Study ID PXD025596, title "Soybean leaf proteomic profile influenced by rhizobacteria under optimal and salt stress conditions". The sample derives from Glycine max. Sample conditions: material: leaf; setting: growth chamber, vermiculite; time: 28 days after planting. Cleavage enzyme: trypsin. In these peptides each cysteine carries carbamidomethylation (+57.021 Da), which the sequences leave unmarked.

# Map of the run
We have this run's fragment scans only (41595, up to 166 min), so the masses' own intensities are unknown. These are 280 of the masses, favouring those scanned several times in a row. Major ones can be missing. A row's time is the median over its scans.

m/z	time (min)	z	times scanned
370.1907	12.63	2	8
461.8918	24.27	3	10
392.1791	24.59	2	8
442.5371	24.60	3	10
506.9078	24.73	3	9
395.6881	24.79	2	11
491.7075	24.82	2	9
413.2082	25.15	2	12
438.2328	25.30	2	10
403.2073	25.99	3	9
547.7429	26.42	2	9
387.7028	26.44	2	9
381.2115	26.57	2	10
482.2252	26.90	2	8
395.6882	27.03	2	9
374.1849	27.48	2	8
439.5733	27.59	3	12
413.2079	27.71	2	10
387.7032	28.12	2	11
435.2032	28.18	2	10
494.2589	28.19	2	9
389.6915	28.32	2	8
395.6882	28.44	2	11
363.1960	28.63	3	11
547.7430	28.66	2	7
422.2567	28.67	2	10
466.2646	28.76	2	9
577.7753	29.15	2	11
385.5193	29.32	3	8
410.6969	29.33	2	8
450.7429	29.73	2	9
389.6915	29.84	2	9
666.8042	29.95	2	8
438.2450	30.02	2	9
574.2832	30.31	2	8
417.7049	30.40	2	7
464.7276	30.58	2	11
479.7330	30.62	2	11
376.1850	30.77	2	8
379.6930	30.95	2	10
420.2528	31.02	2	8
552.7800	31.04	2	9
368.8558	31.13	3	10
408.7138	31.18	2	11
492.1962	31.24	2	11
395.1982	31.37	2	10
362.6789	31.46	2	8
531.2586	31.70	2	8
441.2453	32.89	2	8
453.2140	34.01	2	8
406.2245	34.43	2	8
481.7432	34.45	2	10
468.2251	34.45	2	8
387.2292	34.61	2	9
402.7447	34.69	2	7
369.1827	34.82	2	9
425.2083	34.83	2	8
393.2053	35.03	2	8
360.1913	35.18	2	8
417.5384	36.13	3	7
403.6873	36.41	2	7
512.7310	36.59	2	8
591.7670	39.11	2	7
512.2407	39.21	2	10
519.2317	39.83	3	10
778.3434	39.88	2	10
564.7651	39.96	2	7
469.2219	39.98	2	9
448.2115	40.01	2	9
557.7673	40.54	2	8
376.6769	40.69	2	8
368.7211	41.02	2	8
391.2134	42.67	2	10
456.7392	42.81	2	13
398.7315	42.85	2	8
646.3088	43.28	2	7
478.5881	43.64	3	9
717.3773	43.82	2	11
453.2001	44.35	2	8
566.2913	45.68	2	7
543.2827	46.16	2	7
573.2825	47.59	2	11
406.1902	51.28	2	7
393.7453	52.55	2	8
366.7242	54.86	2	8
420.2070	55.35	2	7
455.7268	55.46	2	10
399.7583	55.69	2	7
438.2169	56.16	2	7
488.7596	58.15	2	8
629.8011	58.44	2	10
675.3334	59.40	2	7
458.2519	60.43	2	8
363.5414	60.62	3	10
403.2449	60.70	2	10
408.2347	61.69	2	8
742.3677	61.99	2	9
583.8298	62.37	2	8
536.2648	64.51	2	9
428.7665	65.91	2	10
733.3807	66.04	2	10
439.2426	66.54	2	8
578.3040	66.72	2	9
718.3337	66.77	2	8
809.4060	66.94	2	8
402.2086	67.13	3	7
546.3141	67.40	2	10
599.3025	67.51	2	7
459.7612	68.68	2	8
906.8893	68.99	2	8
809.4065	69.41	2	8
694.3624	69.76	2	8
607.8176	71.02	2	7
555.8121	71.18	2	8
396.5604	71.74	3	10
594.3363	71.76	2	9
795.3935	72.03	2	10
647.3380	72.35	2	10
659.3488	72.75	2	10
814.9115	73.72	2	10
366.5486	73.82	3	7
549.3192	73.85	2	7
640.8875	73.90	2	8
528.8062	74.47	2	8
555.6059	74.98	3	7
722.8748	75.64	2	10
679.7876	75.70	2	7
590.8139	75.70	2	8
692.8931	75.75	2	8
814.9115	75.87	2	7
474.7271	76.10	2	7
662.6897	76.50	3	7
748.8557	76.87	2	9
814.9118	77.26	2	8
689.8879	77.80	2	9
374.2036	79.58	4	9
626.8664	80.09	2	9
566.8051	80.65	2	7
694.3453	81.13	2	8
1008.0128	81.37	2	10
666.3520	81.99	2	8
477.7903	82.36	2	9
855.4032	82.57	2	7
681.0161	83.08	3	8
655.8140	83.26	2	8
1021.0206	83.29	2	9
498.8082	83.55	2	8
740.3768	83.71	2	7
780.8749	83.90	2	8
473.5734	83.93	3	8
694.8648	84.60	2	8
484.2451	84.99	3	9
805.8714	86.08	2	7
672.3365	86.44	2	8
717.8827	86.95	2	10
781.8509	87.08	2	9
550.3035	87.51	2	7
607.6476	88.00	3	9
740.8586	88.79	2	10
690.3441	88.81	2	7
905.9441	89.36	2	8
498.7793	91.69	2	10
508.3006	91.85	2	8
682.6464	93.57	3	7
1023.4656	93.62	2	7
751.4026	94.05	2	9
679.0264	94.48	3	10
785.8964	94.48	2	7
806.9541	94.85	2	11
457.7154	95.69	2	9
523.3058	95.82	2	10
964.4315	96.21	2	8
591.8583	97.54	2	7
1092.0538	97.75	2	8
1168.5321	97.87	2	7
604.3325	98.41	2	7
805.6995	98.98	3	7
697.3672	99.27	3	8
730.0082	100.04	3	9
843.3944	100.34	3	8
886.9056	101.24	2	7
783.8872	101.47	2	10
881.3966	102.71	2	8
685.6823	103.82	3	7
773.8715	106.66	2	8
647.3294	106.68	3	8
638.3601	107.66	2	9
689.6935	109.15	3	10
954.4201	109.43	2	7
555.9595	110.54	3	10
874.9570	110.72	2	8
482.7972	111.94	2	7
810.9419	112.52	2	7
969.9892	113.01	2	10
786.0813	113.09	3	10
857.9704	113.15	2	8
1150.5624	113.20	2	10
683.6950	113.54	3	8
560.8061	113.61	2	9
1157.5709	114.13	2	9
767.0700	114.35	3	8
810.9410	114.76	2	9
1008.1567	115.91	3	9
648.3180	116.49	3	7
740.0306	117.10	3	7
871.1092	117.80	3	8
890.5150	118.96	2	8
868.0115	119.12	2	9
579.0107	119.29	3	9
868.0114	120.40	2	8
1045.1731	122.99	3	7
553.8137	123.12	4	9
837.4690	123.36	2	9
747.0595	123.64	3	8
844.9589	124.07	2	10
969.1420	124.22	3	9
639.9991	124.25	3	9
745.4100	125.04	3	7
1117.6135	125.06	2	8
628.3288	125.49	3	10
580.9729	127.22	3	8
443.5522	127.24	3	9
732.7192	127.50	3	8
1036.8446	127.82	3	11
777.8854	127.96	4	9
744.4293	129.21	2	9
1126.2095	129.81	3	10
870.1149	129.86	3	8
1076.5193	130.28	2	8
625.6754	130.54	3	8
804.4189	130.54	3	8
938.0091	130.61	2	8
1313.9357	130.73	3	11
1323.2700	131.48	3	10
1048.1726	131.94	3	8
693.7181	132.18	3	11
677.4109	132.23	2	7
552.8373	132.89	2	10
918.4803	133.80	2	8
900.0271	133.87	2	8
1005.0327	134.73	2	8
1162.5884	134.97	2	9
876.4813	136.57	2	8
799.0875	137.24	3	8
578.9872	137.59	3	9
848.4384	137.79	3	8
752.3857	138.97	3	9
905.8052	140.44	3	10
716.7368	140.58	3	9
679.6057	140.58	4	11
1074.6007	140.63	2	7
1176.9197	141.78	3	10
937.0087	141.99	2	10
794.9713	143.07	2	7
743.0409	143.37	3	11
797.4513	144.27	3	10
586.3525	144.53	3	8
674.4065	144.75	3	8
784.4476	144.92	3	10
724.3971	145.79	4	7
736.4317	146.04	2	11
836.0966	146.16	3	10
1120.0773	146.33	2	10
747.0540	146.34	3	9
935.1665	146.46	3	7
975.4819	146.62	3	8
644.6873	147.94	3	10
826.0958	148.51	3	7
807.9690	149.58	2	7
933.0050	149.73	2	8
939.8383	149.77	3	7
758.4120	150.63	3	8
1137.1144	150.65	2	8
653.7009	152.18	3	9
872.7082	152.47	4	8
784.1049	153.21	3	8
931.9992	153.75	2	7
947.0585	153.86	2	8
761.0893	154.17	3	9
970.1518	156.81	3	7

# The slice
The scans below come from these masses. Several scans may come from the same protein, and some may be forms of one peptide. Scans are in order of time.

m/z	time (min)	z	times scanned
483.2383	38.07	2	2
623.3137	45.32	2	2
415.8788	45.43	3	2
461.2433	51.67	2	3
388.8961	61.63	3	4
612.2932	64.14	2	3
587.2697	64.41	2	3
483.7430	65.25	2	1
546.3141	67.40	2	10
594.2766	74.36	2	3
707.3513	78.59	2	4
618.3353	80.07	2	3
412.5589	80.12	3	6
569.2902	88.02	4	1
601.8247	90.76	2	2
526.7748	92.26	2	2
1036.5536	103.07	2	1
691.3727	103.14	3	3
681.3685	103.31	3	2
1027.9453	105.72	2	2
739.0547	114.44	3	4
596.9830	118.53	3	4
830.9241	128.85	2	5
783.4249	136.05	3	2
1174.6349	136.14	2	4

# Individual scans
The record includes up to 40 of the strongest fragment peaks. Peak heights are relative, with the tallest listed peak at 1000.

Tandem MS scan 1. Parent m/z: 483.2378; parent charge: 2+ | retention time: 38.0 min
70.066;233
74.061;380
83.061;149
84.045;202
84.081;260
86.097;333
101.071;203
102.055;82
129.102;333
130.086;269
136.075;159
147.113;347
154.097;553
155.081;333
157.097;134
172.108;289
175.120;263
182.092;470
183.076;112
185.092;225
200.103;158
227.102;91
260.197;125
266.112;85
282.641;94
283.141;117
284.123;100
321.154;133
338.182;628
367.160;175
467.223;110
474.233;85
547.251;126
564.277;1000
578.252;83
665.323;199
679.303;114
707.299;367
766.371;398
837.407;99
Putative peptide: QATTPEYR (99%)
Matched peaks:
- Imm-P, 70.066
- Imm-T, 74.061
- Imm-E-H2O, 84.045
- a(1), 101.071
- Imm-E, 102.055
- Imm-Y, 136.075
- a(2), 172.108
- y(1), 175.120
- b(2)-H2O, 182.092
- b(2)-NH3, 183.076
- b(2), 200.103
- PE internal, 227.102
- y(4)^2, 282.641
- b(3)-H2O, 283.141
- b(3)-NH3, 284.123
- y(2)-NH3, 321.154
- y(2), 338.182
- y(3), 467.223
- precursor-H2O^2, 474.233
- y(4)-NH3, 547.251
- y(4), 564.277
- y(5), 665.323
- y(6), 766.371
- y(7), 837.407

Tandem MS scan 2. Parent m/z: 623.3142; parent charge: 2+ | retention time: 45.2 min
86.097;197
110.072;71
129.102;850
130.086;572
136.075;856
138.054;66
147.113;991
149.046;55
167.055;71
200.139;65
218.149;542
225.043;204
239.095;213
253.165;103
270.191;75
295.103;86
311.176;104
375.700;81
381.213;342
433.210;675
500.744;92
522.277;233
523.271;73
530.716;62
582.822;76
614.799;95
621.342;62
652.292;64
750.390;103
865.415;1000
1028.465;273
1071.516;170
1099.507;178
Putative peptide: LRHDVEDYAK (99%)
Matched peaks:
- Imm-L/I, 86.097
- Imm-H, 110.072
- y(1)-H2O, 129.102
- y(1)-NH3, 130.086
- Imm-Y, 136.075
- y(1), 147.113
- y(2)-H2O, 200.139
- y(2), 218.149
- b(2)-NH3, 253.165
- b(2), 270.191
- b(5)^2, 311.176
- b(6)^2, 375.700
- y(3), 381.213
- b(7)^2, 433.210
- b(4), 522.277
- precursor-NH3^2, 614.799
- b(5), 621.342
- b(6), 750.390
- b(7), 865.415
- a(9), 1071.516
- b(9), 1099.507

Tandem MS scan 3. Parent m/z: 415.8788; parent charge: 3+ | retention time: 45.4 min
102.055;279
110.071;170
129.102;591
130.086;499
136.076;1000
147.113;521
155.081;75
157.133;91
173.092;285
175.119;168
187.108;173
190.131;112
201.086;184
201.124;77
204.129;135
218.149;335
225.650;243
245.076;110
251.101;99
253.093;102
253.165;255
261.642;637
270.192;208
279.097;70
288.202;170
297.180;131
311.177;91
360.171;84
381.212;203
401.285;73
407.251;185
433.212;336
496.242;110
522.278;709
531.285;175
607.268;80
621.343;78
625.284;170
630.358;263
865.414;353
Same neutral mass as scan 2, in a different charge state and at about the same time. Recurring here: that scan's b(4), b(5), b(5)^2, b(7), b(7)^2, y(1), y(2) and y(3).
Putative peptide: LRHDVEDYAK (99%)
Matched peaks:
- Imm-E, 102.055
- Imm-H, 110.071
- y(1)-H2O, 129.102
- y(1)-NH3, 130.086
- Imm-Y, 136.076
- y(1), 147.113
- y(2)-NH3, 201.124
- b(3)^2, 204.129
- y(2), 218.149
- ED internal, 245.076
- DY-CO internal, 251.101
- HD internal, 253.093
- b(2)-NH3, 253.165
- b(4)^2, 261.642
- b(2), 270.192
- DY internal, 279.097
- b(5)^2, 311.177
- y(3), 381.212
- b(3), 407.251
- b(7)^2, 433.212
- y(4), 496.242
- b(4), 522.278
- y(5)-H2O, 607.268
- b(5), 621.343
- y(5), 625.284
- b(7), 865.414

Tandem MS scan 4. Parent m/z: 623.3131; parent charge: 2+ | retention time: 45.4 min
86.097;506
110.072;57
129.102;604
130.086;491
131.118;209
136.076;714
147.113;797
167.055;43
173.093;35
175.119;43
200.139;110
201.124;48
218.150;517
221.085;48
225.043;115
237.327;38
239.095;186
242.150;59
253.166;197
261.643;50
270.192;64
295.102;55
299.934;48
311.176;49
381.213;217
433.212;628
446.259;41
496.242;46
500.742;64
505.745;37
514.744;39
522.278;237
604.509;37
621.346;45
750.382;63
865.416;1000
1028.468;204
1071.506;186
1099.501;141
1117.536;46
Same precursor as scan 2 and at about the same time. The peaks in common include that scan's b(5), b(5)^2, b(6), b(7), b(7)^2, y(1), y(2) and y(3).
Putative peptide: LRHDVEDYAK (99%)
Matched peaks:
- Imm-L/I, 86.097
- Imm-H, 110.072
- y(1)-H2O, 129.102
- y(1)-NH3, 130.086
- Imm-Y, 136.076
- y(1), 147.113
- y(2)-H2O, 200.139
- y(2)-NH3, 201.124
- y(2), 218.150
- b(2)-NH3, 253.166
- b(2), 270.192
- b(5)^2, 311.176
- y(3), 381.213
- b(7)^2, 433.212
- y(4), 496.242
- b(8)^2, 514.744
- b(4), 522.278
- b(5), 621.346
- b(6), 750.382
- b(7), 865.416
- b(8), 1028.468

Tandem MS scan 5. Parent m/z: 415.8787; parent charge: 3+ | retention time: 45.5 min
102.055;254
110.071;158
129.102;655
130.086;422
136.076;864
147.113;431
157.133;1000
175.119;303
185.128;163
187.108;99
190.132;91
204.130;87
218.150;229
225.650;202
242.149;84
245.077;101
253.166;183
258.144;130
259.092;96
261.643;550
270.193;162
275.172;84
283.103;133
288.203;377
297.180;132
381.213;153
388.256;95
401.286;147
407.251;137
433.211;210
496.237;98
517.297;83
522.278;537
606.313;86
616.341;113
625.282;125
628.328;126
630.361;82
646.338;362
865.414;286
Same precursor as scan 3 and at about the same time. The peaks in common include scan 3's b(4)^2, b(7), b(7)^2, y(1), y(2), y(3), y(4) and y(5).
Putative peptide: LRHDVEDYAK (99%)
Matched peaks:
- Imm-E, 102.055
- Imm-H, 110.071
- y(1)-H2O, 129.102
- y(1)-NH3, 130.086
- Imm-Y, 136.076
- y(1), 147.113
- b(3)^2, 204.130
- y(2), 218.150
- ED internal, 245.077
- b(2)-NH3, 253.166
- b(4)^2, 261.643
- b(2), 270.193
- y(3), 381.213
- b(3), 407.251
- b(7)^2, 433.211
- y(4), 496.237
- b(4), 522.278
- y(5), 625.282
- b(7), 865.414

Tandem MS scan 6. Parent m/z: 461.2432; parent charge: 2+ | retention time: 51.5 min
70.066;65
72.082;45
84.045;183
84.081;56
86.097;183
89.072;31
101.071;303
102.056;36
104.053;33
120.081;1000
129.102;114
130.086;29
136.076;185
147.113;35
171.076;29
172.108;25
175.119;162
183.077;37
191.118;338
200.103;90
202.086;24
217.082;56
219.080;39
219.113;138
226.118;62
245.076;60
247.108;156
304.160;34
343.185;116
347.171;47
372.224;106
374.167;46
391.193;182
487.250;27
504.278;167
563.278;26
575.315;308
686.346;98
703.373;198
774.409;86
Putative peptide: FAQALSER (99%)
Matched peaks:
- Imm-E-H2O, 84.045
- Imm-L/I, 86.097
- Imm-Q, 101.071
- Imm-E, 102.056
- Imm-F, 120.081
- AQ-CO internal, 172.108
- y(1), 175.119
- a(2), 191.118
- AQ internal, 200.103
- SE internal, 217.082
- b(2), 219.113
- y(2), 304.160
- y(6)-H2O^2, 343.185
- b(3), 347.171
- y(3)-NH3, 374.167
- y(3), 391.193
- y(4)-NH3, 487.250
- y(4), 504.278
- y(5), 575.315
- y(6)-NH3, 686.346
- y(6), 703.373
- y(7), 774.409

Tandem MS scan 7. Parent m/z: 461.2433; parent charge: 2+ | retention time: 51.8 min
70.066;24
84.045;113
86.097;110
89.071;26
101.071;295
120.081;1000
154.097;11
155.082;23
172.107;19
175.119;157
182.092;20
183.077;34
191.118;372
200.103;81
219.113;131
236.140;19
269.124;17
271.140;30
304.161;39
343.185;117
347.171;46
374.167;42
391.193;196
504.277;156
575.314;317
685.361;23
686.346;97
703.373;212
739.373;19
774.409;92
The same precursor as scan 6 and at about the same time. Recurring here: that scan's b(3), y(1), y(2), y(3), y(4), y(5), y(6) and y(7).
Putative peptide: FAQALSER (99%)
Matched peaks:
- Imm-E-H2O, 84.045
- Imm-L/I, 86.097
- Imm-Q, 101.071
- Imm-F, 120.081
- AQ-CO internal, 172.107
- y(1), 175.119
- a(2), 191.118
- AQ internal, 200.103
- b(2), 219.113
- AQA internal, 271.140
- y(2), 304.161
- y(6)-H2O^2, 343.185
- b(3), 347.171
- y(3)-NH3, 374.167
- y(3), 391.193
- y(4), 504.277
- y(5), 575.314
- y(6)-H2O, 685.361
- y(6)-NH3, 686.346
- y(6), 703.373
- y(7), 774.409

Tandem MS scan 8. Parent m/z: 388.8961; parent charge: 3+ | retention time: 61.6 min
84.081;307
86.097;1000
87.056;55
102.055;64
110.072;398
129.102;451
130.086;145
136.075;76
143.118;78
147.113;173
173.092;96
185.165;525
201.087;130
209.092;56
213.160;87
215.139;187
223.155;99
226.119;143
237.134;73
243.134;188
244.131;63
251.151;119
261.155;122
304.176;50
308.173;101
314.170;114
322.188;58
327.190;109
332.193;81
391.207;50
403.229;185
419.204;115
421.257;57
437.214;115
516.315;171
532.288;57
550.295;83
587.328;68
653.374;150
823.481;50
Putative peptide: VLEAVHIAANK (99%)
Matched peaks:
- Imm-K-NH3, 84.081
- Imm-L/I, 86.097
- Imm-N, 87.056
- Imm-E, 102.055
- Imm-H, 110.072
- y(1)-H2O, 129.102
- y(1)-NH3, 130.086
- y(1), 147.113
- EA-CO internal, 173.092
- a(2), 185.165
- EA internal, 201.087
- b(2), 213.160
- LE-CO internal, 215.139
- HI-CO internal, 223.155
- VH internal, 237.134
- LE internal, 243.134
- y(2)-NH3, 244.131
- HI internal, 251.151
- y(2), 261.155
- AVH internal, 308.173
- LEA internal, 314.170
- HIA internal, 322.188
- y(6)^2, 327.190
- y(3), 332.193
- y(4), 403.229
- AVHI internal, 421.257
- EAVH internal, 437.214
- y(5), 516.315
- y(6), 653.374
- y(8), 823.481

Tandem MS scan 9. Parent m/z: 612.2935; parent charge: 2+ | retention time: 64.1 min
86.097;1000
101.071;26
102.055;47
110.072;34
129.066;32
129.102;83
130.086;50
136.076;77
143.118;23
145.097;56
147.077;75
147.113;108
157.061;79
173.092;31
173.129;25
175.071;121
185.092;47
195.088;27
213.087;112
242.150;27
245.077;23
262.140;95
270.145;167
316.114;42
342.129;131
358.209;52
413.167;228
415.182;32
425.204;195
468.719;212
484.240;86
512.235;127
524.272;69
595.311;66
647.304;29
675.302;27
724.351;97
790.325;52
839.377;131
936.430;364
Putative peptide: SSLPDEAVYDK (99%)
Matched peaks:
- Imm-L/I, 86.097
- Imm-E, 102.055
- y(1)-H2O, 129.102
- y(1)-NH3, 130.086
- Imm-Y, 136.076
- a(2), 147.077
- y(1), 147.113
- b(2)-H2O, 157.061
- b(2), 175.071
- PD-CO internal, 185.092
- PD internal, 213.087
- DE internal, 245.077
- y(2), 262.140
- b(3)-H2O, 270.145
- DEA internal, 316.114
- PDE internal, 342.129
- PDEA internal, 413.167
- DEAV internal, 415.182
- y(3), 425.204
- y(8)^2, 468.719
- PDEAV internal, 512.235
- y(4), 524.272
- y(5), 595.311
- PDEAVY internal, 675.302
- y(6), 724.351
- y(7), 839.377
- y(8), 936.430

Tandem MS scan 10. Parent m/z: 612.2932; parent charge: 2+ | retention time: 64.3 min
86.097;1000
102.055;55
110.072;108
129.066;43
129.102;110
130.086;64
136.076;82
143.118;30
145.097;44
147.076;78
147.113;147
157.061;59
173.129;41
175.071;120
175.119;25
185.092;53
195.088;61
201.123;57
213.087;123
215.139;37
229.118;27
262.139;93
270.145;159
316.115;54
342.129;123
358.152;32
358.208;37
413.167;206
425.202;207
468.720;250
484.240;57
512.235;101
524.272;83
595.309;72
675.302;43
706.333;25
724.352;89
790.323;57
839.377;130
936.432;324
Same precursor as scan 9 and at about the same time. Recurring here: that scan's y(2), y(3), y(4), y(5), y(6), y(7), y(8) and y(8)^2.
Putative peptide: SSLPDEAVYDK (99%)
Matched peaks:
- Imm-L/I, 86.097
- Imm-E, 102.055
- y(1)-H2O, 129.102
- y(1)-NH3, 130.086
- Imm-Y, 136.076
- a(2), 147.076
- y(1), 147.113
- b(2)-H2O, 157.061
- SL-CO internal, 173.129
- b(2), 175.071
- PD-CO internal, 185.092
- SL internal, 201.123
- PD internal, 213.087
- y(2), 262.139
- b(3)-H2O, 270.145
- DEA internal, 316.115
- PDE internal, 342.129
- PDEA internal, 413.167
- y(3), 425.202
- y(8)^2, 468.720
- PDEAV internal, 512.235
- y(4), 524.272
- y(5), 595.309
- PDEAVY internal, 675.302
- y(6), 724.352
- y(7), 839.377
- y(8), 936.432

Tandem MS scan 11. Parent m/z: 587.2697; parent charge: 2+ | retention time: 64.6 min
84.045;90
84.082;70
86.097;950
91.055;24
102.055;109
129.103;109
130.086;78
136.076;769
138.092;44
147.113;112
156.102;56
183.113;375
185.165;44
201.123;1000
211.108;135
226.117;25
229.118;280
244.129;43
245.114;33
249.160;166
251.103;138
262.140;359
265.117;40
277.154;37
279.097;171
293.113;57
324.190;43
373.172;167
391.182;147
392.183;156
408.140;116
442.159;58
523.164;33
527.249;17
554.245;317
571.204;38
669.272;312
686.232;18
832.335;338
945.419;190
Putative peptide: EVLYDYEDK (99%)
Matched peaks:
- Imm-E-H2O, 84.045
- Imm-K-NH3, 84.082
- Imm-L/I, 86.097
- a(1), 102.055
- y(1)-H2O, 129.103
- y(1)-NH3, 130.086
- Imm-Y, 136.076
- y(1), 147.113
- a(2), 201.123
- b(2)-H2O, 211.108
- b(2), 229.118
- y(2)-H2O, 244.129
- y(2)-NH3, 245.114
- LY-CO internal, 249.160
- YD-CO internal, 251.103
- y(2), 262.140
- YE-CO internal, 265.117
- LY internal, 277.154
- YD internal, 279.097
- YE internal, 293.113
- b(3)-H2O, 324.190
- y(3)-H2O, 373.172
- y(3), 391.182
- LYD internal, 392.183
- DYE internal, 408.140
- YDY internal, 442.159
- DYED internal, 523.164
- y(4), 554.245
- YDYE internal, 571.204
- y(5), 669.272
- y(6), 832.335
- y(7), 945.419

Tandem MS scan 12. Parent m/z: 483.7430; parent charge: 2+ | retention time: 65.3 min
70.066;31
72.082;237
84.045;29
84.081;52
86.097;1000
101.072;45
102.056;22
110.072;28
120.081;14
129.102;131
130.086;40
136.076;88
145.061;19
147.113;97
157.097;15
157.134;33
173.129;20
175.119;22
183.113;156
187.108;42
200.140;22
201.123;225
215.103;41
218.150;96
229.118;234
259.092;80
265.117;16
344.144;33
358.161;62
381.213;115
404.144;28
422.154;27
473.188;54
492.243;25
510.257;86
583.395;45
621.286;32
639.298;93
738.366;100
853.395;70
Putative peptide: LDVEEYAK (99%)
Matched peaks:
- Imm-V, 72.082
- Imm-E-H2O, 84.045
- Imm-K-NH3, 84.081
- Imm-L/I, 86.097
- Imm-E, 102.056
- y(1)-H2O, 129.102
- y(1)-NH3, 130.086
- Imm-Y, 136.076
- y(1), 147.113
- DV-CO internal, 187.108
- y(2)-H2O, 200.140
- a(2), 201.123
- DV internal, 215.103
- y(2), 218.150
- b(2), 229.118
- EE internal, 259.092
- DVE internal, 344.144
- VEE internal, 358.161
- y(3), 381.213
- EEY-H2O internal, 404.144
- EEY internal, 422.154
- DVEE internal, 473.188
- y(4)-H2O, 492.243
- y(4), 510.257
- y(5)-H2O, 621.286
- y(5), 639.298
- y(6), 738.366
- y(7), 853.395

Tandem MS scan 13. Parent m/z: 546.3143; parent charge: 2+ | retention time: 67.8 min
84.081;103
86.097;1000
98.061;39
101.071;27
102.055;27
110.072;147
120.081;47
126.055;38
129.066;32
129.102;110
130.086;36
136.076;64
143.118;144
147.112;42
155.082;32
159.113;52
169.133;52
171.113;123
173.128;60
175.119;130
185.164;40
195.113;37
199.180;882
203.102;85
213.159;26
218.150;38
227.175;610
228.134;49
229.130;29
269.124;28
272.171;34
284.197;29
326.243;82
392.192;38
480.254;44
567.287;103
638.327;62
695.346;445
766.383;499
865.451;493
Putative peptide: LIVAGASAYAR (99%)
Matched peaks:
- Imm-L/I, 86.097
- AG-CO internal, 101.071
- AG internal, 129.066
- Imm-Y, 136.076
- VA-CO internal, 143.118
- VA internal, 171.113
- y(1), 175.119
- IV-CO internal, 185.164
- a(2), 199.180
- IV internal, 213.159
- b(2), 227.175
- VAG internal, 228.134
- y(2)-NH3, 229.130
- IVA internal, 284.197
- b(3), 326.243
- y(3)-NH3, 392.192
- y(4), 480.254
- y(5), 567.287
- y(6), 638.327
- y(7), 695.346
- y(8), 766.383
- y(9), 865.451

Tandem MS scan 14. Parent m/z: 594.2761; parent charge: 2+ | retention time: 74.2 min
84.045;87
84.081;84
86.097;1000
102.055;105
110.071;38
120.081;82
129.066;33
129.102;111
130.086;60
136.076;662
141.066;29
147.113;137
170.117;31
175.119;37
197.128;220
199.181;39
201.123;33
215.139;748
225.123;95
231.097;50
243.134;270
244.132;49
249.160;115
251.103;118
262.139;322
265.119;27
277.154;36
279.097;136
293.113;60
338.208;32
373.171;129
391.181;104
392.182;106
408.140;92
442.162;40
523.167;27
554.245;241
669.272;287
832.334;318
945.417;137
Putative peptide: ELLYDYEDK (99%)
Matched peaks:
- Imm-E-H2O, 84.045
- Imm-K-NH3, 84.081
- Imm-L/I, 86.097
- a(1), 102.055
- y(1)-H2O, 129.102
- y(1)-NH3, 130.086
- Imm-Y, 136.076
- y(1), 147.113
- a(2), 215.139
- b(2)-H2O, 225.123
- b(2), 243.134
- y(2)-H2O, 244.132
- LY-CO internal, 249.160
- YD-CO internal, 251.103
- y(2), 262.139
- YE-CO internal, 265.119
- LY internal, 277.154
- YD internal, 279.097
- YE internal, 293.113
- b(3)-H2O, 338.208
- y(3)-H2O, 373.171
- y(3), 391.181
- LYD internal, 392.182
- DYE internal, 408.140
- YDY internal, 442.162
- DYED internal, 523.167
- y(4), 554.245
- y(5), 669.272
- y(6), 832.334
- y(7), 945.417

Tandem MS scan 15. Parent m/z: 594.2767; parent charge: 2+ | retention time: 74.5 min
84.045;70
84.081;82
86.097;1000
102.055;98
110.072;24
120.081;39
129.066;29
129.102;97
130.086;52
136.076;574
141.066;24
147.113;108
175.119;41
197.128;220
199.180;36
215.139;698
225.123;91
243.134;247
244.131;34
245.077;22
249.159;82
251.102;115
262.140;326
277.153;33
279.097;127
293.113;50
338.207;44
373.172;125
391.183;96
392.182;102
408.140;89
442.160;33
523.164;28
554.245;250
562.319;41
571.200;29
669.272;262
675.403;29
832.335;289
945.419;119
The same precursor as scan 14 and at about the same time. Recurring here: that scan's b(2), y(1), y(2), y(3), y(4), y(5), y(6) and y(7).
Putative peptide: ELLYDYEDK (99%)
Matched peaks:
- Imm-E-H2O, 84.045
- Imm-K-NH3, 84.081
- Imm-L/I, 86.097
- a(1), 102.055
- y(1)-H2O, 129.102
- y(1)-NH3, 130.086
- Imm-Y, 136.076
- y(1), 147.113
- a(2), 215.139
- b(2)-H2O, 225.123
- b(2), 243.134
- y(2)-H2O, 244.131
- ED internal, 245.077
- LY-CO internal, 249.159
- YD-CO internal, 251.102
- y(2), 262.140
- LY internal, 277.153
- YD internal, 279.097
- YE internal, 293.113
- b(3)-H2O, 338.207
- y(3)-H2O, 373.172
- y(3), 391.183
- LYD internal, 392.182
- DYE internal, 408.140
- YDY internal, 442.160
- DYED internal, 523.164
- y(4), 554.245
- YDYE internal, 571.200
- y(5), 669.272
- y(6), 832.335
- y(7), 945.419

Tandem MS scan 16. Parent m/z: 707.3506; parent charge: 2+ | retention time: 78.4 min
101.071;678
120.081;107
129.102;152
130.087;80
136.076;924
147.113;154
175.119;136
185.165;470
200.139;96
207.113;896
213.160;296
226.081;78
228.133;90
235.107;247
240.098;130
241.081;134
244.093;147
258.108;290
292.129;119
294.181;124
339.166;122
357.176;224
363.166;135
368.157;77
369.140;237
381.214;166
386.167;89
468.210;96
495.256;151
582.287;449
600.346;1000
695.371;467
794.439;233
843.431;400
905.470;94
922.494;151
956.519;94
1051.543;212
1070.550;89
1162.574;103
Putative peptide: AYQEQVLSNSFK (99%)
Matched peaks:
- Imm-Q, 101.071
- Imm-F, 120.081
- y(1)-H2O, 129.102
- y(1)-NH3, 130.087
- Imm-Y, 136.076
- y(1), 147.113
- VL-CO internal, 185.165
- QV-CO internal, 200.139
- a(2), 207.113
- VL internal, 213.160
- QV internal, 228.133
- b(2), 235.107
- QE-H2O internal, 240.098
- QE internal, 258.108
- YQ internal, 292.129
- y(2), 294.181
- EQV-H2O internal, 339.166
- EQV internal, 357.176
- b(3), 363.166
- QEQ-H2O internal, 368.157
- y(3), 381.214
- QEQ internal, 386.167
- y(4), 495.256
- y(5), 582.287
- y(6), 695.371
- y(7), 794.439
- y(8)-NH3, 905.470
- y(8), 922.494
- y(9), 1051.543
- y(10)-NH3, 1162.574

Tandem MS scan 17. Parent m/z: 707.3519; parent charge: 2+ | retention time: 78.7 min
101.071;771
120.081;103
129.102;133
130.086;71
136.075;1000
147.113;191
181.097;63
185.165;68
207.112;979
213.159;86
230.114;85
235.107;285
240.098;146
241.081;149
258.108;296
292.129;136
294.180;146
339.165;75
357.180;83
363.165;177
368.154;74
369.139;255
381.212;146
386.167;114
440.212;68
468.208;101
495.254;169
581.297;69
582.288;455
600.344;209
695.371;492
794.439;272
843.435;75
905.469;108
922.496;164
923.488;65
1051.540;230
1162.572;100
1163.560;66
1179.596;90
The same precursor as scan 16 and at about the same time. Shared peaks include that scan's y(2), y(3), y(4), y(5), y(6), y(7), y(8) and y(9).
Putative peptide: AYQEQVLSNSFK (99%)
Matched peaks:
- Imm-Q, 101.071
- Imm-F, 120.081
- y(1)-H2O, 129.102
- y(1)-NH3, 130.086
- Imm-Y, 136.075
- y(1), 147.113
- VL-CO internal, 185.165
- a(2), 207.112
- VL internal, 213.159
- QE-CO internal, 230.114
- b(2), 235.107
- QE-H2O internal, 240.098
- QE internal, 258.108
- YQ internal, 292.129
- y(2), 294.180
- b(3), 363.165
- QEQ-H2O internal, 368.154
- y(3), 381.212
- QEQ internal, 386.167
- y(4), 495.254
- y(10)-H2O^2, 581.297
- y(5), 582.288
- y(6), 695.371
- y(7), 794.439
- y(8)-NH3, 905.469
- y(8), 922.496
- y(9), 1051.540
- y(10)-NH3, 1162.572
- y(10), 1179.596

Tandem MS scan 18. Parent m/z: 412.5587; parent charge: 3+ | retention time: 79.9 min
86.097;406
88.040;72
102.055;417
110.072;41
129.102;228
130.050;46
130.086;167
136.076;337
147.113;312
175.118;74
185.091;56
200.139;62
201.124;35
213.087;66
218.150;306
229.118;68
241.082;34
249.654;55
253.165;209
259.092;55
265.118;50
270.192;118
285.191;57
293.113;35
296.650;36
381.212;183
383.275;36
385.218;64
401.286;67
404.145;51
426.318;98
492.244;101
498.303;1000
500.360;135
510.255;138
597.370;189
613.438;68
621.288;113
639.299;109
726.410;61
Against scan 12, this peptide measures about 269.18 Da heavier. The peaks in common include scan 12's y(1), y(2), y(3), y(4) and y(5). Shifted by that mass: that scan's b(2) to 498.303 (b(4) here).
Putative peptide: LRLDVEEYAK (99%)
Matched peaks:
- Imm-L/I, 86.097
- Imm-D, 88.040
- Imm-E, 102.055
- y(1)-H2O, 129.102
- y(1)-NH3, 130.086
- Imm-Y, 136.076
- y(1), 147.113
- y(2)-H2O, 200.139
- y(2)-NH3, 201.124
- y(2), 218.150
- LD internal, 229.118
- EE-H2O internal, 241.082
- b(4)^2, 249.654
- b(2)-NH3, 253.165
- EE internal, 259.092
- EY-CO internal, 265.118
- b(2), 270.192
- EY internal, 293.113
- y(3), 381.212
- b(3), 383.275
- RLD internal, 385.218
- y(4)-H2O, 492.244
- b(4), 498.303
- y(4), 510.255
- b(5), 597.370
- y(5)-H2O, 621.288
- y(5), 639.299
- b(6), 726.410

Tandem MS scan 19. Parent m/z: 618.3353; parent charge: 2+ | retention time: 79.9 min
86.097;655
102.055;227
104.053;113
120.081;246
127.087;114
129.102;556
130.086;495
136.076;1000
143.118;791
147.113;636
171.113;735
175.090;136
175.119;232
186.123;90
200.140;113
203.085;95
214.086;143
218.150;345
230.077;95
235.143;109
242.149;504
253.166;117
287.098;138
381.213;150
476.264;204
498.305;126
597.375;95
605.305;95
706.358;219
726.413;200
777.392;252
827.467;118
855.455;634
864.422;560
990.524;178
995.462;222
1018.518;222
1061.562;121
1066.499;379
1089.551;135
The same neutral mass as scan 18, at another charge and at about the same time. The peaks in common include that scan's b(4), b(5), b(6), y(1), y(2) and y(3).
Putative peptide: LRLDVEEYAK (99%)
Matched peaks:
- Imm-L/I, 86.097
- Imm-E, 102.055
- y(1)-H2O, 129.102
- y(1)-NH3, 130.086
- Imm-Y, 136.076
- y(1), 147.113
- y(2)-H2O, 200.140
- y(2), 218.150
- b(2)-NH3, 253.166
- y(3), 381.213
- b(4), 498.305
- b(5), 597.375
- b(6), 726.413
- a(7), 827.467
- b(7), 855.455
- a(8), 990.524
- b(8), 1018.518
- a(9), 1061.562
- b(9), 1089.551
Probably mixed in: AVAMSATEGLMR/2 at m/z 618.81, with b(2) 171.113, y(1) 175.119, b(3) 242.149, y(4) 476.264, y(5) 605.305, y(6) 706.358, y(7) 777.392, y(8) 864.422, y(9) 995.462, y(10) 1066.499

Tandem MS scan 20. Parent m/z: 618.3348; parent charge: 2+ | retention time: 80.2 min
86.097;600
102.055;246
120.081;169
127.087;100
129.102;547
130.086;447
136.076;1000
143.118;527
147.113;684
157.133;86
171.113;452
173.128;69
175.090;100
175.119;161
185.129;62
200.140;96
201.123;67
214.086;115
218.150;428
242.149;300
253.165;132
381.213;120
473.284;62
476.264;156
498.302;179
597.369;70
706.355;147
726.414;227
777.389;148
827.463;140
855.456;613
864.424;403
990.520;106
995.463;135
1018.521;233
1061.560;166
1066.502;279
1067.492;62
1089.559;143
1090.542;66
Same neutral mass as scan 18, in a different charge state and at about the same time. Shared peaks include scan 18's b(4), b(5), b(6), y(1), y(2) and y(3).
Putative peptide: LRLDVEEYAK (99%)
Matched peaks:
- Imm-L/I, 86.097
- Imm-E, 102.055
- y(1)-H2O, 129.102
- y(1)-NH3, 130.086
- Imm-Y, 136.076
- y(1), 147.113
- y(2)-H2O, 200.140
- y(2)-NH3, 201.123
- y(2), 218.150
- b(2)-NH3, 253.165
- y(3), 381.213
- b(4), 498.302
- b(5), 597.369
- b(6), 726.414
- a(7), 827.463
- b(7), 855.456
- a(8), 990.520
- b(8), 1018.521
- a(9), 1061.560
- b(9), 1089.559
Probably mixed in: AVAMSATEGLMR/2 at m/z 618.80, with b(2) 171.113, y(1) 175.119, b(3) 242.149, y(4) 476.264, y(6) 706.355, y(7) 777.389, y(8) 864.424, y(9) 995.463, y(10) 1066.502

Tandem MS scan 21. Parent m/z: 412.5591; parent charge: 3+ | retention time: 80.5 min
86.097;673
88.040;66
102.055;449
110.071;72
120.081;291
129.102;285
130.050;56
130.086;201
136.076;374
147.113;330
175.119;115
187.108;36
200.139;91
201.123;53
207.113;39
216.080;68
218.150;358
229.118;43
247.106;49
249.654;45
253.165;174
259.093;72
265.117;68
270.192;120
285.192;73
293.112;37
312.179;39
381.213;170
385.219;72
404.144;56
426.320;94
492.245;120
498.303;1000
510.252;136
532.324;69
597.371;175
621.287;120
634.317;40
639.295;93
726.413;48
Same neutral mass as scan 20, in a different charge state and at about the same time. Recurring here: that scan's b(4), b(5), b(6), y(1), y(2) and y(3).
Putative peptide: LRLDVEEYAK (99%)
Matched peaks:
- Imm-L/I, 86.097
- Imm-D, 88.040
- Imm-E, 102.055
- y(1)-H2O, 129.102
- y(1)-NH3, 130.086
- Imm-Y, 136.076
- y(1), 147.113
- y(2)-H2O, 200.139
- y(2)-NH3, 201.123
- y(2), 218.150
- LD internal, 229.118
- b(4)^2, 249.654
- b(2)-NH3, 253.165
- EE internal, 259.093
- EY-CO internal, 265.117
- b(2), 270.192
- EY internal, 293.112
- y(3), 381.213
- RLD internal, 385.219
- y(4)-H2O, 492.245
- b(4), 498.303
- y(4), 510.252
- b(5), 597.371
- y(5)-H2O, 621.287
- y(5), 639.295
- b(6), 726.413

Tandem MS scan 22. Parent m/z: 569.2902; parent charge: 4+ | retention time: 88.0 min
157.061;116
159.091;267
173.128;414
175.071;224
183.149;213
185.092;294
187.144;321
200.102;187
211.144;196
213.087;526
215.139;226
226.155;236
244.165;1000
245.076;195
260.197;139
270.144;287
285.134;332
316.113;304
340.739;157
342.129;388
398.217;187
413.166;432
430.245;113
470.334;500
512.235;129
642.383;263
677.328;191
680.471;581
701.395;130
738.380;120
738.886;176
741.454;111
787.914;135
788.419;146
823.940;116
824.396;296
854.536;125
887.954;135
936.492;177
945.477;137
Putative peptide: SSLPDEAVYDKERPGVTWPK (90%)
Matched peaks:
- b(2)-H2O, 157.061
- Imm-W, 159.091
- b(2), 175.071
- y(2)-H2O, 226.155
- y(2), 244.165
- b(3)-H2O, 270.144
- DEA internal, 316.113
- PDE internal, 342.129
- PDEA internal, 413.166
- y(3), 430.245
- PDEAV internal, 512.235
- y(12)^2, 738.380
- y(12)^2 M+1, 738.886
- y(13)^2, 787.914
- y(13)^2 M+1, 788.419
- y(15)^2, 887.954
- y(16)^2, 945.477

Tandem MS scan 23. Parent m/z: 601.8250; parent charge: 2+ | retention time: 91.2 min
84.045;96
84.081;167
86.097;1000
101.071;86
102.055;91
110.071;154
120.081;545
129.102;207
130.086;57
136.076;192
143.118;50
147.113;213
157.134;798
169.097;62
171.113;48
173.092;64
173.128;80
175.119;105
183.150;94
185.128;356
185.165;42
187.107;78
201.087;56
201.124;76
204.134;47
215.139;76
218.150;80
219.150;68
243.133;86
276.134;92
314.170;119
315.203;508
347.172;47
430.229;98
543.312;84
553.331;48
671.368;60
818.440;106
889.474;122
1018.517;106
Putative peptide: ALEAFQLDPAK (99%)
Matched peaks:
- Imm-E-H2O, 84.045
- Imm-K-NH3, 84.081
- Imm-L/I, 86.097
- Imm-Q, 101.071
- Imm-E, 102.055
- Imm-F, 120.081
- y(1)-H2O, 129.102
- y(1)-NH3, 130.086
- y(1), 147.113
- a(2), 157.134
- PA internal, 169.097
- EA-CO internal, 173.092
- b(2), 185.128
- EA internal, 201.087
- y(2)-NH3, 201.124
- LE-CO internal, 215.139
- y(2), 218.150
- LE internal, 243.133
- FQ internal, 276.134
- b(3), 314.170
- y(3), 315.203
- AFQ internal, 347.172
- y(4), 430.229
- y(5), 543.312
- y(6), 671.368
- y(7), 818.440
- y(8), 889.474
- y(9), 1018.517

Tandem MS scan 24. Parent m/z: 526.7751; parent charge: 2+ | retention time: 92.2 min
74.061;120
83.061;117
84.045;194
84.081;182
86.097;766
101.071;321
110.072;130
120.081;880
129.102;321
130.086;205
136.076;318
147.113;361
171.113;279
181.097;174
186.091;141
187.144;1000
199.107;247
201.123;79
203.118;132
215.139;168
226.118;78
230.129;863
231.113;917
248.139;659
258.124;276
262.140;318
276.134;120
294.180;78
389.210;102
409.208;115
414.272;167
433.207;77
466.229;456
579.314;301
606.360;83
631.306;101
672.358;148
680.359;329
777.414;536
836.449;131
Putative peptide: QFPTIGFDK (99%)
Matched peaks:
- Imm-T, 74.061
- Imm-Q-NH3, 84.045
- Imm-K-NH3, 84.081
- Imm-L/I, 86.097
- a(1), 101.071
- Imm-F, 120.081
- y(1)-H2O, 129.102
- y(1)-NH3, 130.086
- y(1), 147.113
- IG internal, 171.113
- PT-H2O internal, 181.097
- TI-CO internal, 187.144
- PT internal, 199.107
- TI internal, 215.139
- a(2), 248.139
- b(2)-H2O, 258.124
- y(2), 262.140
- b(2), 276.134
- y(7)^2, 389.210
- y(3), 409.208
- IGFD internal, 433.207
- y(4), 466.229
- y(5), 579.314
- PTIGFD internal, 631.306
- y(6), 680.359
- y(7), 777.414

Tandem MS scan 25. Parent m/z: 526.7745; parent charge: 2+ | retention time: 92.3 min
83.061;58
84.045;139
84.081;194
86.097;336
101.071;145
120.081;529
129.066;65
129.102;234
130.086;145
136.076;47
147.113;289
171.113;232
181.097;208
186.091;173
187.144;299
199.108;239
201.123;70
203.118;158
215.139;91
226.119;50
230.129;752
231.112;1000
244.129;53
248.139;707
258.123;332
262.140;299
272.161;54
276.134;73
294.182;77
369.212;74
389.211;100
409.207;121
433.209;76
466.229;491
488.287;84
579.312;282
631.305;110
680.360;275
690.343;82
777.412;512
Same precursor as scan 24 and at about the same time. Shared peaks include that scan's y(1), y(2), y(3), y(4), y(5), y(6), y(7) and y(7)^2.
Putative peptide: QFPTIGFDK (99%)
Matched peaks:
- Imm-Q-NH3, 84.045
- Imm-K-NH3, 84.081
- Imm-L/I, 86.097
- a(1), 101.071
- Imm-F, 120.081
- y(1)-H2O, 129.102
- y(1)-NH3, 130.086
- y(1), 147.113
- IG internal, 171.113
- PT-H2O internal, 181.097
- TI-CO internal, 187.144
- PT internal, 199.108
- TI internal, 215.139
- y(2)-H2O, 244.129
- a(2), 248.139
- b(2)-H2O, 258.123
- y(2), 262.140
- TIG internal, 272.161
- b(2), 276.134
- PTIG internal, 369.212
- y(7)^2, 389.211
- y(3), 409.207
- IGFD internal, 433.209
- y(4), 466.229
- y(5), 579.312
- PTIGFD internal, 631.305
- y(6), 680.360
- y(7), 777.412

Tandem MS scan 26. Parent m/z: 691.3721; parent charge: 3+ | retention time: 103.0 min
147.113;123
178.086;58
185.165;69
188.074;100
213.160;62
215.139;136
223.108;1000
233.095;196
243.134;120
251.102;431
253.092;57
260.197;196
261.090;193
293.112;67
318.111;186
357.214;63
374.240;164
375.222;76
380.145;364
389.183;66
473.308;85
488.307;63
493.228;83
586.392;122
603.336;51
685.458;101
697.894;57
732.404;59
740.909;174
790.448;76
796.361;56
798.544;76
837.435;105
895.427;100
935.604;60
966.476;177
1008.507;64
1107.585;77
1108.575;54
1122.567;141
Putative peptide: SYELVSGGTENHLVLVNLK (99%)
Matched peaks:
- y(1), 147.113
- LV-CO internal, 185.165
- LV internal, 213.160
- EL-CO internal, 215.139
- a(2), 223.108
- b(2)-H2O, 233.095
- EL internal, 243.134
- b(2), 251.102
- y(2), 260.197
- YE internal, 293.112
- y(3)-NH3, 357.214
- y(3), 374.240
- b(3), 380.145
- y(4), 473.308
- b(4), 493.228
- y(5), 586.392
- y(6), 685.458
- y(14)^2, 740.909
- y(15)^2, 790.448
- y(7), 798.544
- y(8), 935.604
Probably mixed in: MEGVESFDIDLK/2 at m/z 691.83, with b(2) 261.090, b(3) 318.111, y(3) 375.222, y(4) 488.307, y(5) 603.336, y(7) 837.435, y(8) 966.476, y(10) 1122.567

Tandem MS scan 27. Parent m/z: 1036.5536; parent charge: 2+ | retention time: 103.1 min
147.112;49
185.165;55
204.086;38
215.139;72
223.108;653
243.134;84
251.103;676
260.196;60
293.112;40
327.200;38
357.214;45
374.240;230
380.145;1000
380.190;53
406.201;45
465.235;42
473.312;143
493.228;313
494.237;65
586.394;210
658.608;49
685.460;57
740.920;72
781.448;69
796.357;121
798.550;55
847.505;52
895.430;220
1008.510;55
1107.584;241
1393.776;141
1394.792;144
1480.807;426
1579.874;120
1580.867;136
The same neutral mass as scan 26, in a different charge state and at about the same time. Recurring here: scan 26's b(4), y(1), y(2), y(3), y(4), y(5), y(6) and y(7).
Putative peptide: SYELVSGGTENHLVLVNLK (99%)
Matched peaks:
- y(1), 147.112
- EL-CO internal, 215.139
- a(2), 223.108
- EL internal, 243.134
- b(2), 251.103
- y(2), 260.196
- YE internal, 293.112
- LVN internal, 327.200
- y(3)-NH3, 357.214
- y(3), 374.240
- b(3), 380.145
- a(4), 465.235
- y(4), 473.312
- b(4), 493.228
- ENHL internal, 494.237
- y(5), 586.394
- y(6), 685.460
- y(15)-H2O^2, 781.448
- y(7), 798.550
- y(13), 1393.776
- y(14), 1480.807
- y(15), 1579.874
- y(15) M+1, 1580.867

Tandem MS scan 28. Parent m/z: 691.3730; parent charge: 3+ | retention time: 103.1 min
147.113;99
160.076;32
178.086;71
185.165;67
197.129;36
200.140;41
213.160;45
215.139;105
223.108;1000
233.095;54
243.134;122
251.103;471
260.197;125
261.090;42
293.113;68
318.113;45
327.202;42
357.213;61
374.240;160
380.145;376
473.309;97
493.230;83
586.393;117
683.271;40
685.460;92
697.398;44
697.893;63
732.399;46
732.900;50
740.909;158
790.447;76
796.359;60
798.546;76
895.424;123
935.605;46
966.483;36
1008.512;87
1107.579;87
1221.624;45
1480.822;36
The same precursor as scan 26 and at about the same time. Shared peaks include scan 26's y(3), y(4), y(5), y(6), y(7), y(8), y(14)^2 and y(15)^2.
Putative peptide: SYELVSGGTENHLVLVNLK (99%)
Matched peaks:
- y(1), 147.113
- LV-CO internal, 185.165
- LV internal, 213.160
- EL-CO internal, 215.139
- a(2), 223.108
- b(2)-H2O, 233.095
- EL internal, 243.134
- b(2), 251.103
- y(2), 260.197
- YE internal, 293.113
- LVN internal, 327.202
- y(3)-NH3, 357.213
- y(3), 374.240
- b(3), 380.145
- y(4), 473.309
- b(4), 493.230
- y(5), 586.393
- y(6), 685.460
- y(13)^2, 697.398
- y(14)-NH3^2, 732.399
- y(14)-NH3^2 M+1, 732.900
- y(14)^2, 740.909
- y(15)^2, 790.447
- y(7), 798.546
- y(8), 935.605
- y(14), 1480.822

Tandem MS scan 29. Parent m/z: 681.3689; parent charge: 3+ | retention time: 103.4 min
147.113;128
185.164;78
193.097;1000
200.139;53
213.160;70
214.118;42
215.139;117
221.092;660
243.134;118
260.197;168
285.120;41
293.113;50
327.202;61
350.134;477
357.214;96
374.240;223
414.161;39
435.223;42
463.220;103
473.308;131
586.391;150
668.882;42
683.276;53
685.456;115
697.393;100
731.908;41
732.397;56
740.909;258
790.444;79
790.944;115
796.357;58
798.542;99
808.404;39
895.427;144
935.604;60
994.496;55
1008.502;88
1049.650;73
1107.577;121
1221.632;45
Putative peptide: GYELVSGGTENHLVLVNLK (99%)
Matched peaks:
- y(1), 147.113
- LV-CO internal, 185.164
- a(2), 193.097
- LV internal, 213.160
- VN internal, 214.118
- EL-CO internal, 215.139
- b(2), 221.092
- EL internal, 243.134
- y(2), 260.197
- YE internal, 293.113
- LVN internal, 327.202
- b(3), 350.134
- y(3)-NH3, 357.214
- y(3), 374.240
- a(4), 435.223
- b(4), 463.220
- y(4), 473.308
- y(5), 586.391
- y(12)^2, 668.882
- y(6), 685.456
- y(13)^2, 697.393
- y(14)-H2O^2, 731.908
- y(14)-NH3^2, 732.397
- y(14)^2, 740.909
- y(15)^2, 790.444
- y(15)^2 M+1, 790.944
- y(7), 798.542
- y(8), 935.604
- y(9), 1049.650

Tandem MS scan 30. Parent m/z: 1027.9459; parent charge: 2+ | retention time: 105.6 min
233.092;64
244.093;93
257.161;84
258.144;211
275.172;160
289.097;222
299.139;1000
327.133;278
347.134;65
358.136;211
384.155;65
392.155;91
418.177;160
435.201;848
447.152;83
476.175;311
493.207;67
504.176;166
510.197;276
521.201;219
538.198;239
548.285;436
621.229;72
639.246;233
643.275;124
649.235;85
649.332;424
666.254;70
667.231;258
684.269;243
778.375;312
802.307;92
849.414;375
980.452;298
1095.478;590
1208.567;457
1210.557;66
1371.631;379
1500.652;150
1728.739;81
Putative peptide: YYGGNEYIDMAETLCQK (99%)
Matched peaks:
- NE internal, 244.093
- y(2)-H2O, 257.161
- y(2)-NH3, 258.144
- y(2), 275.172
- CQ internal, 289.097
- a(2), 299.139
- b(2), 327.133
- GGNE internal, 358.136
- b(3), 384.155
- YGGN internal, 392.155
- y(3)-NH3, 418.177
- y(3), 435.201
- DMAE internal, 447.152
- b(5)-NH3, 538.198
- y(4), 548.285
- y(5), 649.332
- b(6)-H2O, 666.254
- b(6)-NH3, 667.231
- b(6), 684.269
- y(6), 778.375
- y(7), 849.414
- y(8), 980.452
- y(9), 1095.478
- y(10), 1208.567
- y(11), 1371.631
- y(12), 1500.652
- y(15), 1728.739

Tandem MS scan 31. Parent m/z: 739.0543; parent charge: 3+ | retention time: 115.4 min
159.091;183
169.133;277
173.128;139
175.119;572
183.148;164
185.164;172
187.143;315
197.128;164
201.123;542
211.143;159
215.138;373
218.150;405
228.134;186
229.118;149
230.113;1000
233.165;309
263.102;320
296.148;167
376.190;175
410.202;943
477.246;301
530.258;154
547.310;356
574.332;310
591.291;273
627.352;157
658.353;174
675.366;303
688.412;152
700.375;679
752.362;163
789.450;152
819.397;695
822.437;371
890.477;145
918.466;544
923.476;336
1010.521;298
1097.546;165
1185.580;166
Putative peptide: LKDFLATIESSSTFQSEIAK (90%)
Matched peaks:
- y(2)-NH3, 201.123
- y(2), 218.150
- y(5), 547.310
- y(6), 675.366
- b(6), 688.412
- b(7), 789.450
- y(7), 822.437
- y(8), 923.476
- y(9), 1010.521
- y(10), 1097.546

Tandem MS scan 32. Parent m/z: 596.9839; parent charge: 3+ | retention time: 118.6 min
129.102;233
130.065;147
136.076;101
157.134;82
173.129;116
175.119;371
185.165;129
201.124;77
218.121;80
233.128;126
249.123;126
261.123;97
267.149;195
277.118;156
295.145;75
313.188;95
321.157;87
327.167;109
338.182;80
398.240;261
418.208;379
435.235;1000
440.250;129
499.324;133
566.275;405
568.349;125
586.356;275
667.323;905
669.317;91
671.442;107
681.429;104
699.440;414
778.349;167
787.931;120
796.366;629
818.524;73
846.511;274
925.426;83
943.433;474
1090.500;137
Putative peptide: KISAVSIFFETMPYR (99%)
Matched peaks:
- Imm-Y, 136.076
- IS-CO internal, 173.129
- y(1), 175.119
- IS internal, 201.124
- y(3)^2, 218.121
- PY-CO internal, 233.128
- FE-CO internal, 249.123
- PY internal, 261.123
- FF-CO internal, 267.149
- FE internal, 277.118
- FF internal, 295.145
- y(2)-NH3, 321.157
- y(2), 338.182
- y(3)-NH3, 418.208
- y(3), 435.235
- b(5), 499.324
- y(4), 566.275
- b(6)-H2O, 568.349
- b(6), 586.356
- y(5), 667.323
- a(7), 671.442
- b(7)-H2O, 681.429
- b(7), 699.440
- y(6)-H2O, 778.349
- y(6), 796.366
- b(8), 846.511
- y(7)-H2O, 925.426
- y(7), 943.433
- y(8), 1090.500

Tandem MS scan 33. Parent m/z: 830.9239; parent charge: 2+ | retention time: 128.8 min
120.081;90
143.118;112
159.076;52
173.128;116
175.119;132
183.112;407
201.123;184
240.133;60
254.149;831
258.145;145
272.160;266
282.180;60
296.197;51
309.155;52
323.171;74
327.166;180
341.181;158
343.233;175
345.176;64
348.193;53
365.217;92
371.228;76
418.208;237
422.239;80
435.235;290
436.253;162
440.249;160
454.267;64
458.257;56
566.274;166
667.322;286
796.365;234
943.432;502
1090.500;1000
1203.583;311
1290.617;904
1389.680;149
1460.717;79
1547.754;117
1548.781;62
Against scan 32, this peptide measures about 128.10 Da lighter. Shared peaks include scan 32's y(1), y(3), y(4), y(5), y(6), y(7) and y(8). Shifted by that mass: scan 32's b(5) to 371.228 (b(4) here), b(6) to 458.257 (b(5) here).
Putative peptide: ISAVSIFFETMPYR (99%)
Matched peaks:
- Imm-F, 120.081
- SA internal, 159.076
- a(2), 173.128
- y(1), 175.119
- b(2)-H2O, 183.112
- b(2), 201.123
- SAV-H2O internal, 240.133
- b(3)-H2O, 254.149
- SAV internal, 258.145
- b(3), 272.160
- a(4), 343.233
- SAVS internal, 345.176
- SIF internal, 348.193
- b(4), 371.228
- y(3)-NH3, 418.208
- y(3), 435.235
- b(5)-H2O, 440.249
- b(5), 458.257
- y(4), 566.274
- y(5), 667.322
- y(6), 796.365
- y(7), 943.432
- y(8), 1090.500
- y(9), 1203.583
- y(10), 1290.617
- y(11), 1389.680
- y(12), 1460.717
- y(13), 1547.754

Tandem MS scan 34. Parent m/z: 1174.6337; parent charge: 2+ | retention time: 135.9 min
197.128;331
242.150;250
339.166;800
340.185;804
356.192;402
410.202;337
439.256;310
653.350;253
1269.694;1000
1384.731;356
Putative peptide: QLNAPLEVVDPEIADIIELEK (60%)
Matched peaks:
- b(2), 242.150
- b(3)-NH3, 339.166
- PLE internal, 340.185
- b(3), 356.192
- b(4)-NH3, 410.202
- PLEV internal, 439.256
- PLEVVD internal, 653.350
- y(11), 1269.694
- y(12), 1384.731

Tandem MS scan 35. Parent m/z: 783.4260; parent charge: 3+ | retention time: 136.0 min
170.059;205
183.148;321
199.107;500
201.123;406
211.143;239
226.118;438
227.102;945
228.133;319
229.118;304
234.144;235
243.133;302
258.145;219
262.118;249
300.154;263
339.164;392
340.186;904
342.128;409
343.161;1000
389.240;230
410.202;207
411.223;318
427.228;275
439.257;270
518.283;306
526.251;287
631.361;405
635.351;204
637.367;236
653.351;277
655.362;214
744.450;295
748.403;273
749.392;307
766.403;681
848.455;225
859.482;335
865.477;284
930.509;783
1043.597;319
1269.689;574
Putative peptide: QLNAPLEVVDPEIADIIELEK (99%)
Matched peaks:
- PL-CO internal, 183.148
- PE-CO internal, 199.107
- EV-CO internal, 201.123
- PL internal, 211.143
- PE internal, 227.102
- LN internal, 228.133
- EV internal, 229.118
- LE internal, 243.133
- y(2)-H2O, 258.145
- IAD internal, 300.154
- b(3)-NH3, 339.164
- PLE internal, 340.186
- DPE internal, 342.128
- y(3), 389.240
- b(4)-NH3, 410.202
- APLE internal, 411.223
- b(4), 427.228
- PLEV internal, 439.257
- y(4), 518.283
- PEIAD internal, 526.251
- y(5), 631.361
- y(11)^2, 635.351
- b(6), 637.367
- PLEVVD internal, 653.351
- y(6), 744.450
- b(7)-H2O, 748.403
- b(7)-NH3, 749.392
- b(7), 766.403
- b(8)-NH3, 848.455
- y(7), 859.482
- b(8), 865.477
- y(8), 930.509
- y(9), 1043.597
- y(11), 1269.689

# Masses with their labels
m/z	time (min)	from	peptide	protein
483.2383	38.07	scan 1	QATTPEYR	Serine hydroxymethyltransferase (A0A0R4J3Y9)
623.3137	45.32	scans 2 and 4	LRHDVEDYAK	a variant or close relative of Serine hydroxymethyltransferase (A0A0R4J3Y9)
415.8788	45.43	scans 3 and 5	LRHDVEDYAK	a variant or close relative of Serine hydroxymethyltransferase (A0A0R4J3Y9)
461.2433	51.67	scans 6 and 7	FAQALSER	Serine hydroxymethyltransferase (A0A0R4J3Y9)
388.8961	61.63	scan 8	VLEAVHIAANK	Serine hydroxymethyltransferase (A0A0R4J3Y9)
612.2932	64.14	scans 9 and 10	SSLPDEAVYDK	Serine hydroxymethyltransferase (A0A0R4J3Y9)
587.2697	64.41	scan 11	EVLYDYEDK	Serine hydroxymethyltransferase (A0A0R4J3Y9)
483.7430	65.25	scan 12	LDVEEYAK	Serine hydroxymethyltransferase (A0A0R4J3Y9)
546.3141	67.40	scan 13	LIVAGASAYAR	Serine hydroxymethyltransferase (A0A0R4J3Y9)
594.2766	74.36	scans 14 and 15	ELLYDYEDK	a variant or close relative of Serine hydroxymethyltransferase (A0A0R4J3Y9)
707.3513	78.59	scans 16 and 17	AYQEQVLSNSFK	Serine hydroxymethyltransferase (A0A0R4J3Y9)
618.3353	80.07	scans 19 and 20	LRLDVEEYAK	Serine hydroxymethyltransferase (A0A0R4J3Y9)
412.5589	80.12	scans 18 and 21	LRLDVEEYAK	Serine hydroxymethyltransferase (A0A0R4J3Y9)
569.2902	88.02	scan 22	SSLPDEAVYDKERPGVTWPK	Serine hydroxymethyltransferase (A0A0R4J3Y9)
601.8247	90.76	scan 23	ALEAFQLDPAK	a variant or close relative of Serine hydroxymethyltransferase (A0A0R4J3Y9)
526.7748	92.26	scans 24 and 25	QFPTIGFDK	Serine hydroxymethyltransferase (A0A0R4J3Y9)
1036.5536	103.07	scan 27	SYELVSGGTENHLVLVNLK	Serine hydroxymethyltransferase (A0A0R4J3Y9)
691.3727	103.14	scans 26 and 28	SYELVSGGTENHLVLVNLK	Serine hydroxymethyltransferase (A0A0R4J3Y9)
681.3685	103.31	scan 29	GYELVSGGTENHLVLVNLK	a variant or close relative of Serine hydroxymethyltransferase (A0A0R4J3Y9)
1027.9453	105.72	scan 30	YYGGNEYIDMAETLCQK	Serine hydroxymethyltransferase (A0A0R4J3Y9)
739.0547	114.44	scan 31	LKDFLATIESSSTFQSEIAK	Serine hydroxymethyltransferase (A0A0R4J3Y9)
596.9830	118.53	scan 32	KISAVSIFFETMPYR	Serine hydroxymethyltransferase (A0A0R4J3Y9)
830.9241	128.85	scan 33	ISAVSIFFETMPYR	Serine hydroxymethyltransferase (A0A0R4J3Y9)
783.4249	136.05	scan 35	QLNAPLEVVDPEIADIIELEK	Serine hydroxymethyltransferase (A0A0R4J3Y9)
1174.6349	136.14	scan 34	QLNAPLEVVDPEIADIIELEK (uncertain)	Serine hydroxymethyltransferase (A0A0R4J3Y9), if the peptide is right

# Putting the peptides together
- Scans 1, 2, 3, 4, 5, 6, 7, 8, 9, 10, 11, 12, 13, 14, 15, 16, 17, 18, 19, 20, 21, 22, 23, 24, 25, 26, 27, 28, 29, 30, 31, 32, 33 and 35: 21 peptides of Serine hydroxymethyltransferase (LOC100499634, A0A0R4J3Y9) or of its close relatives. Scan 34 may belong here too.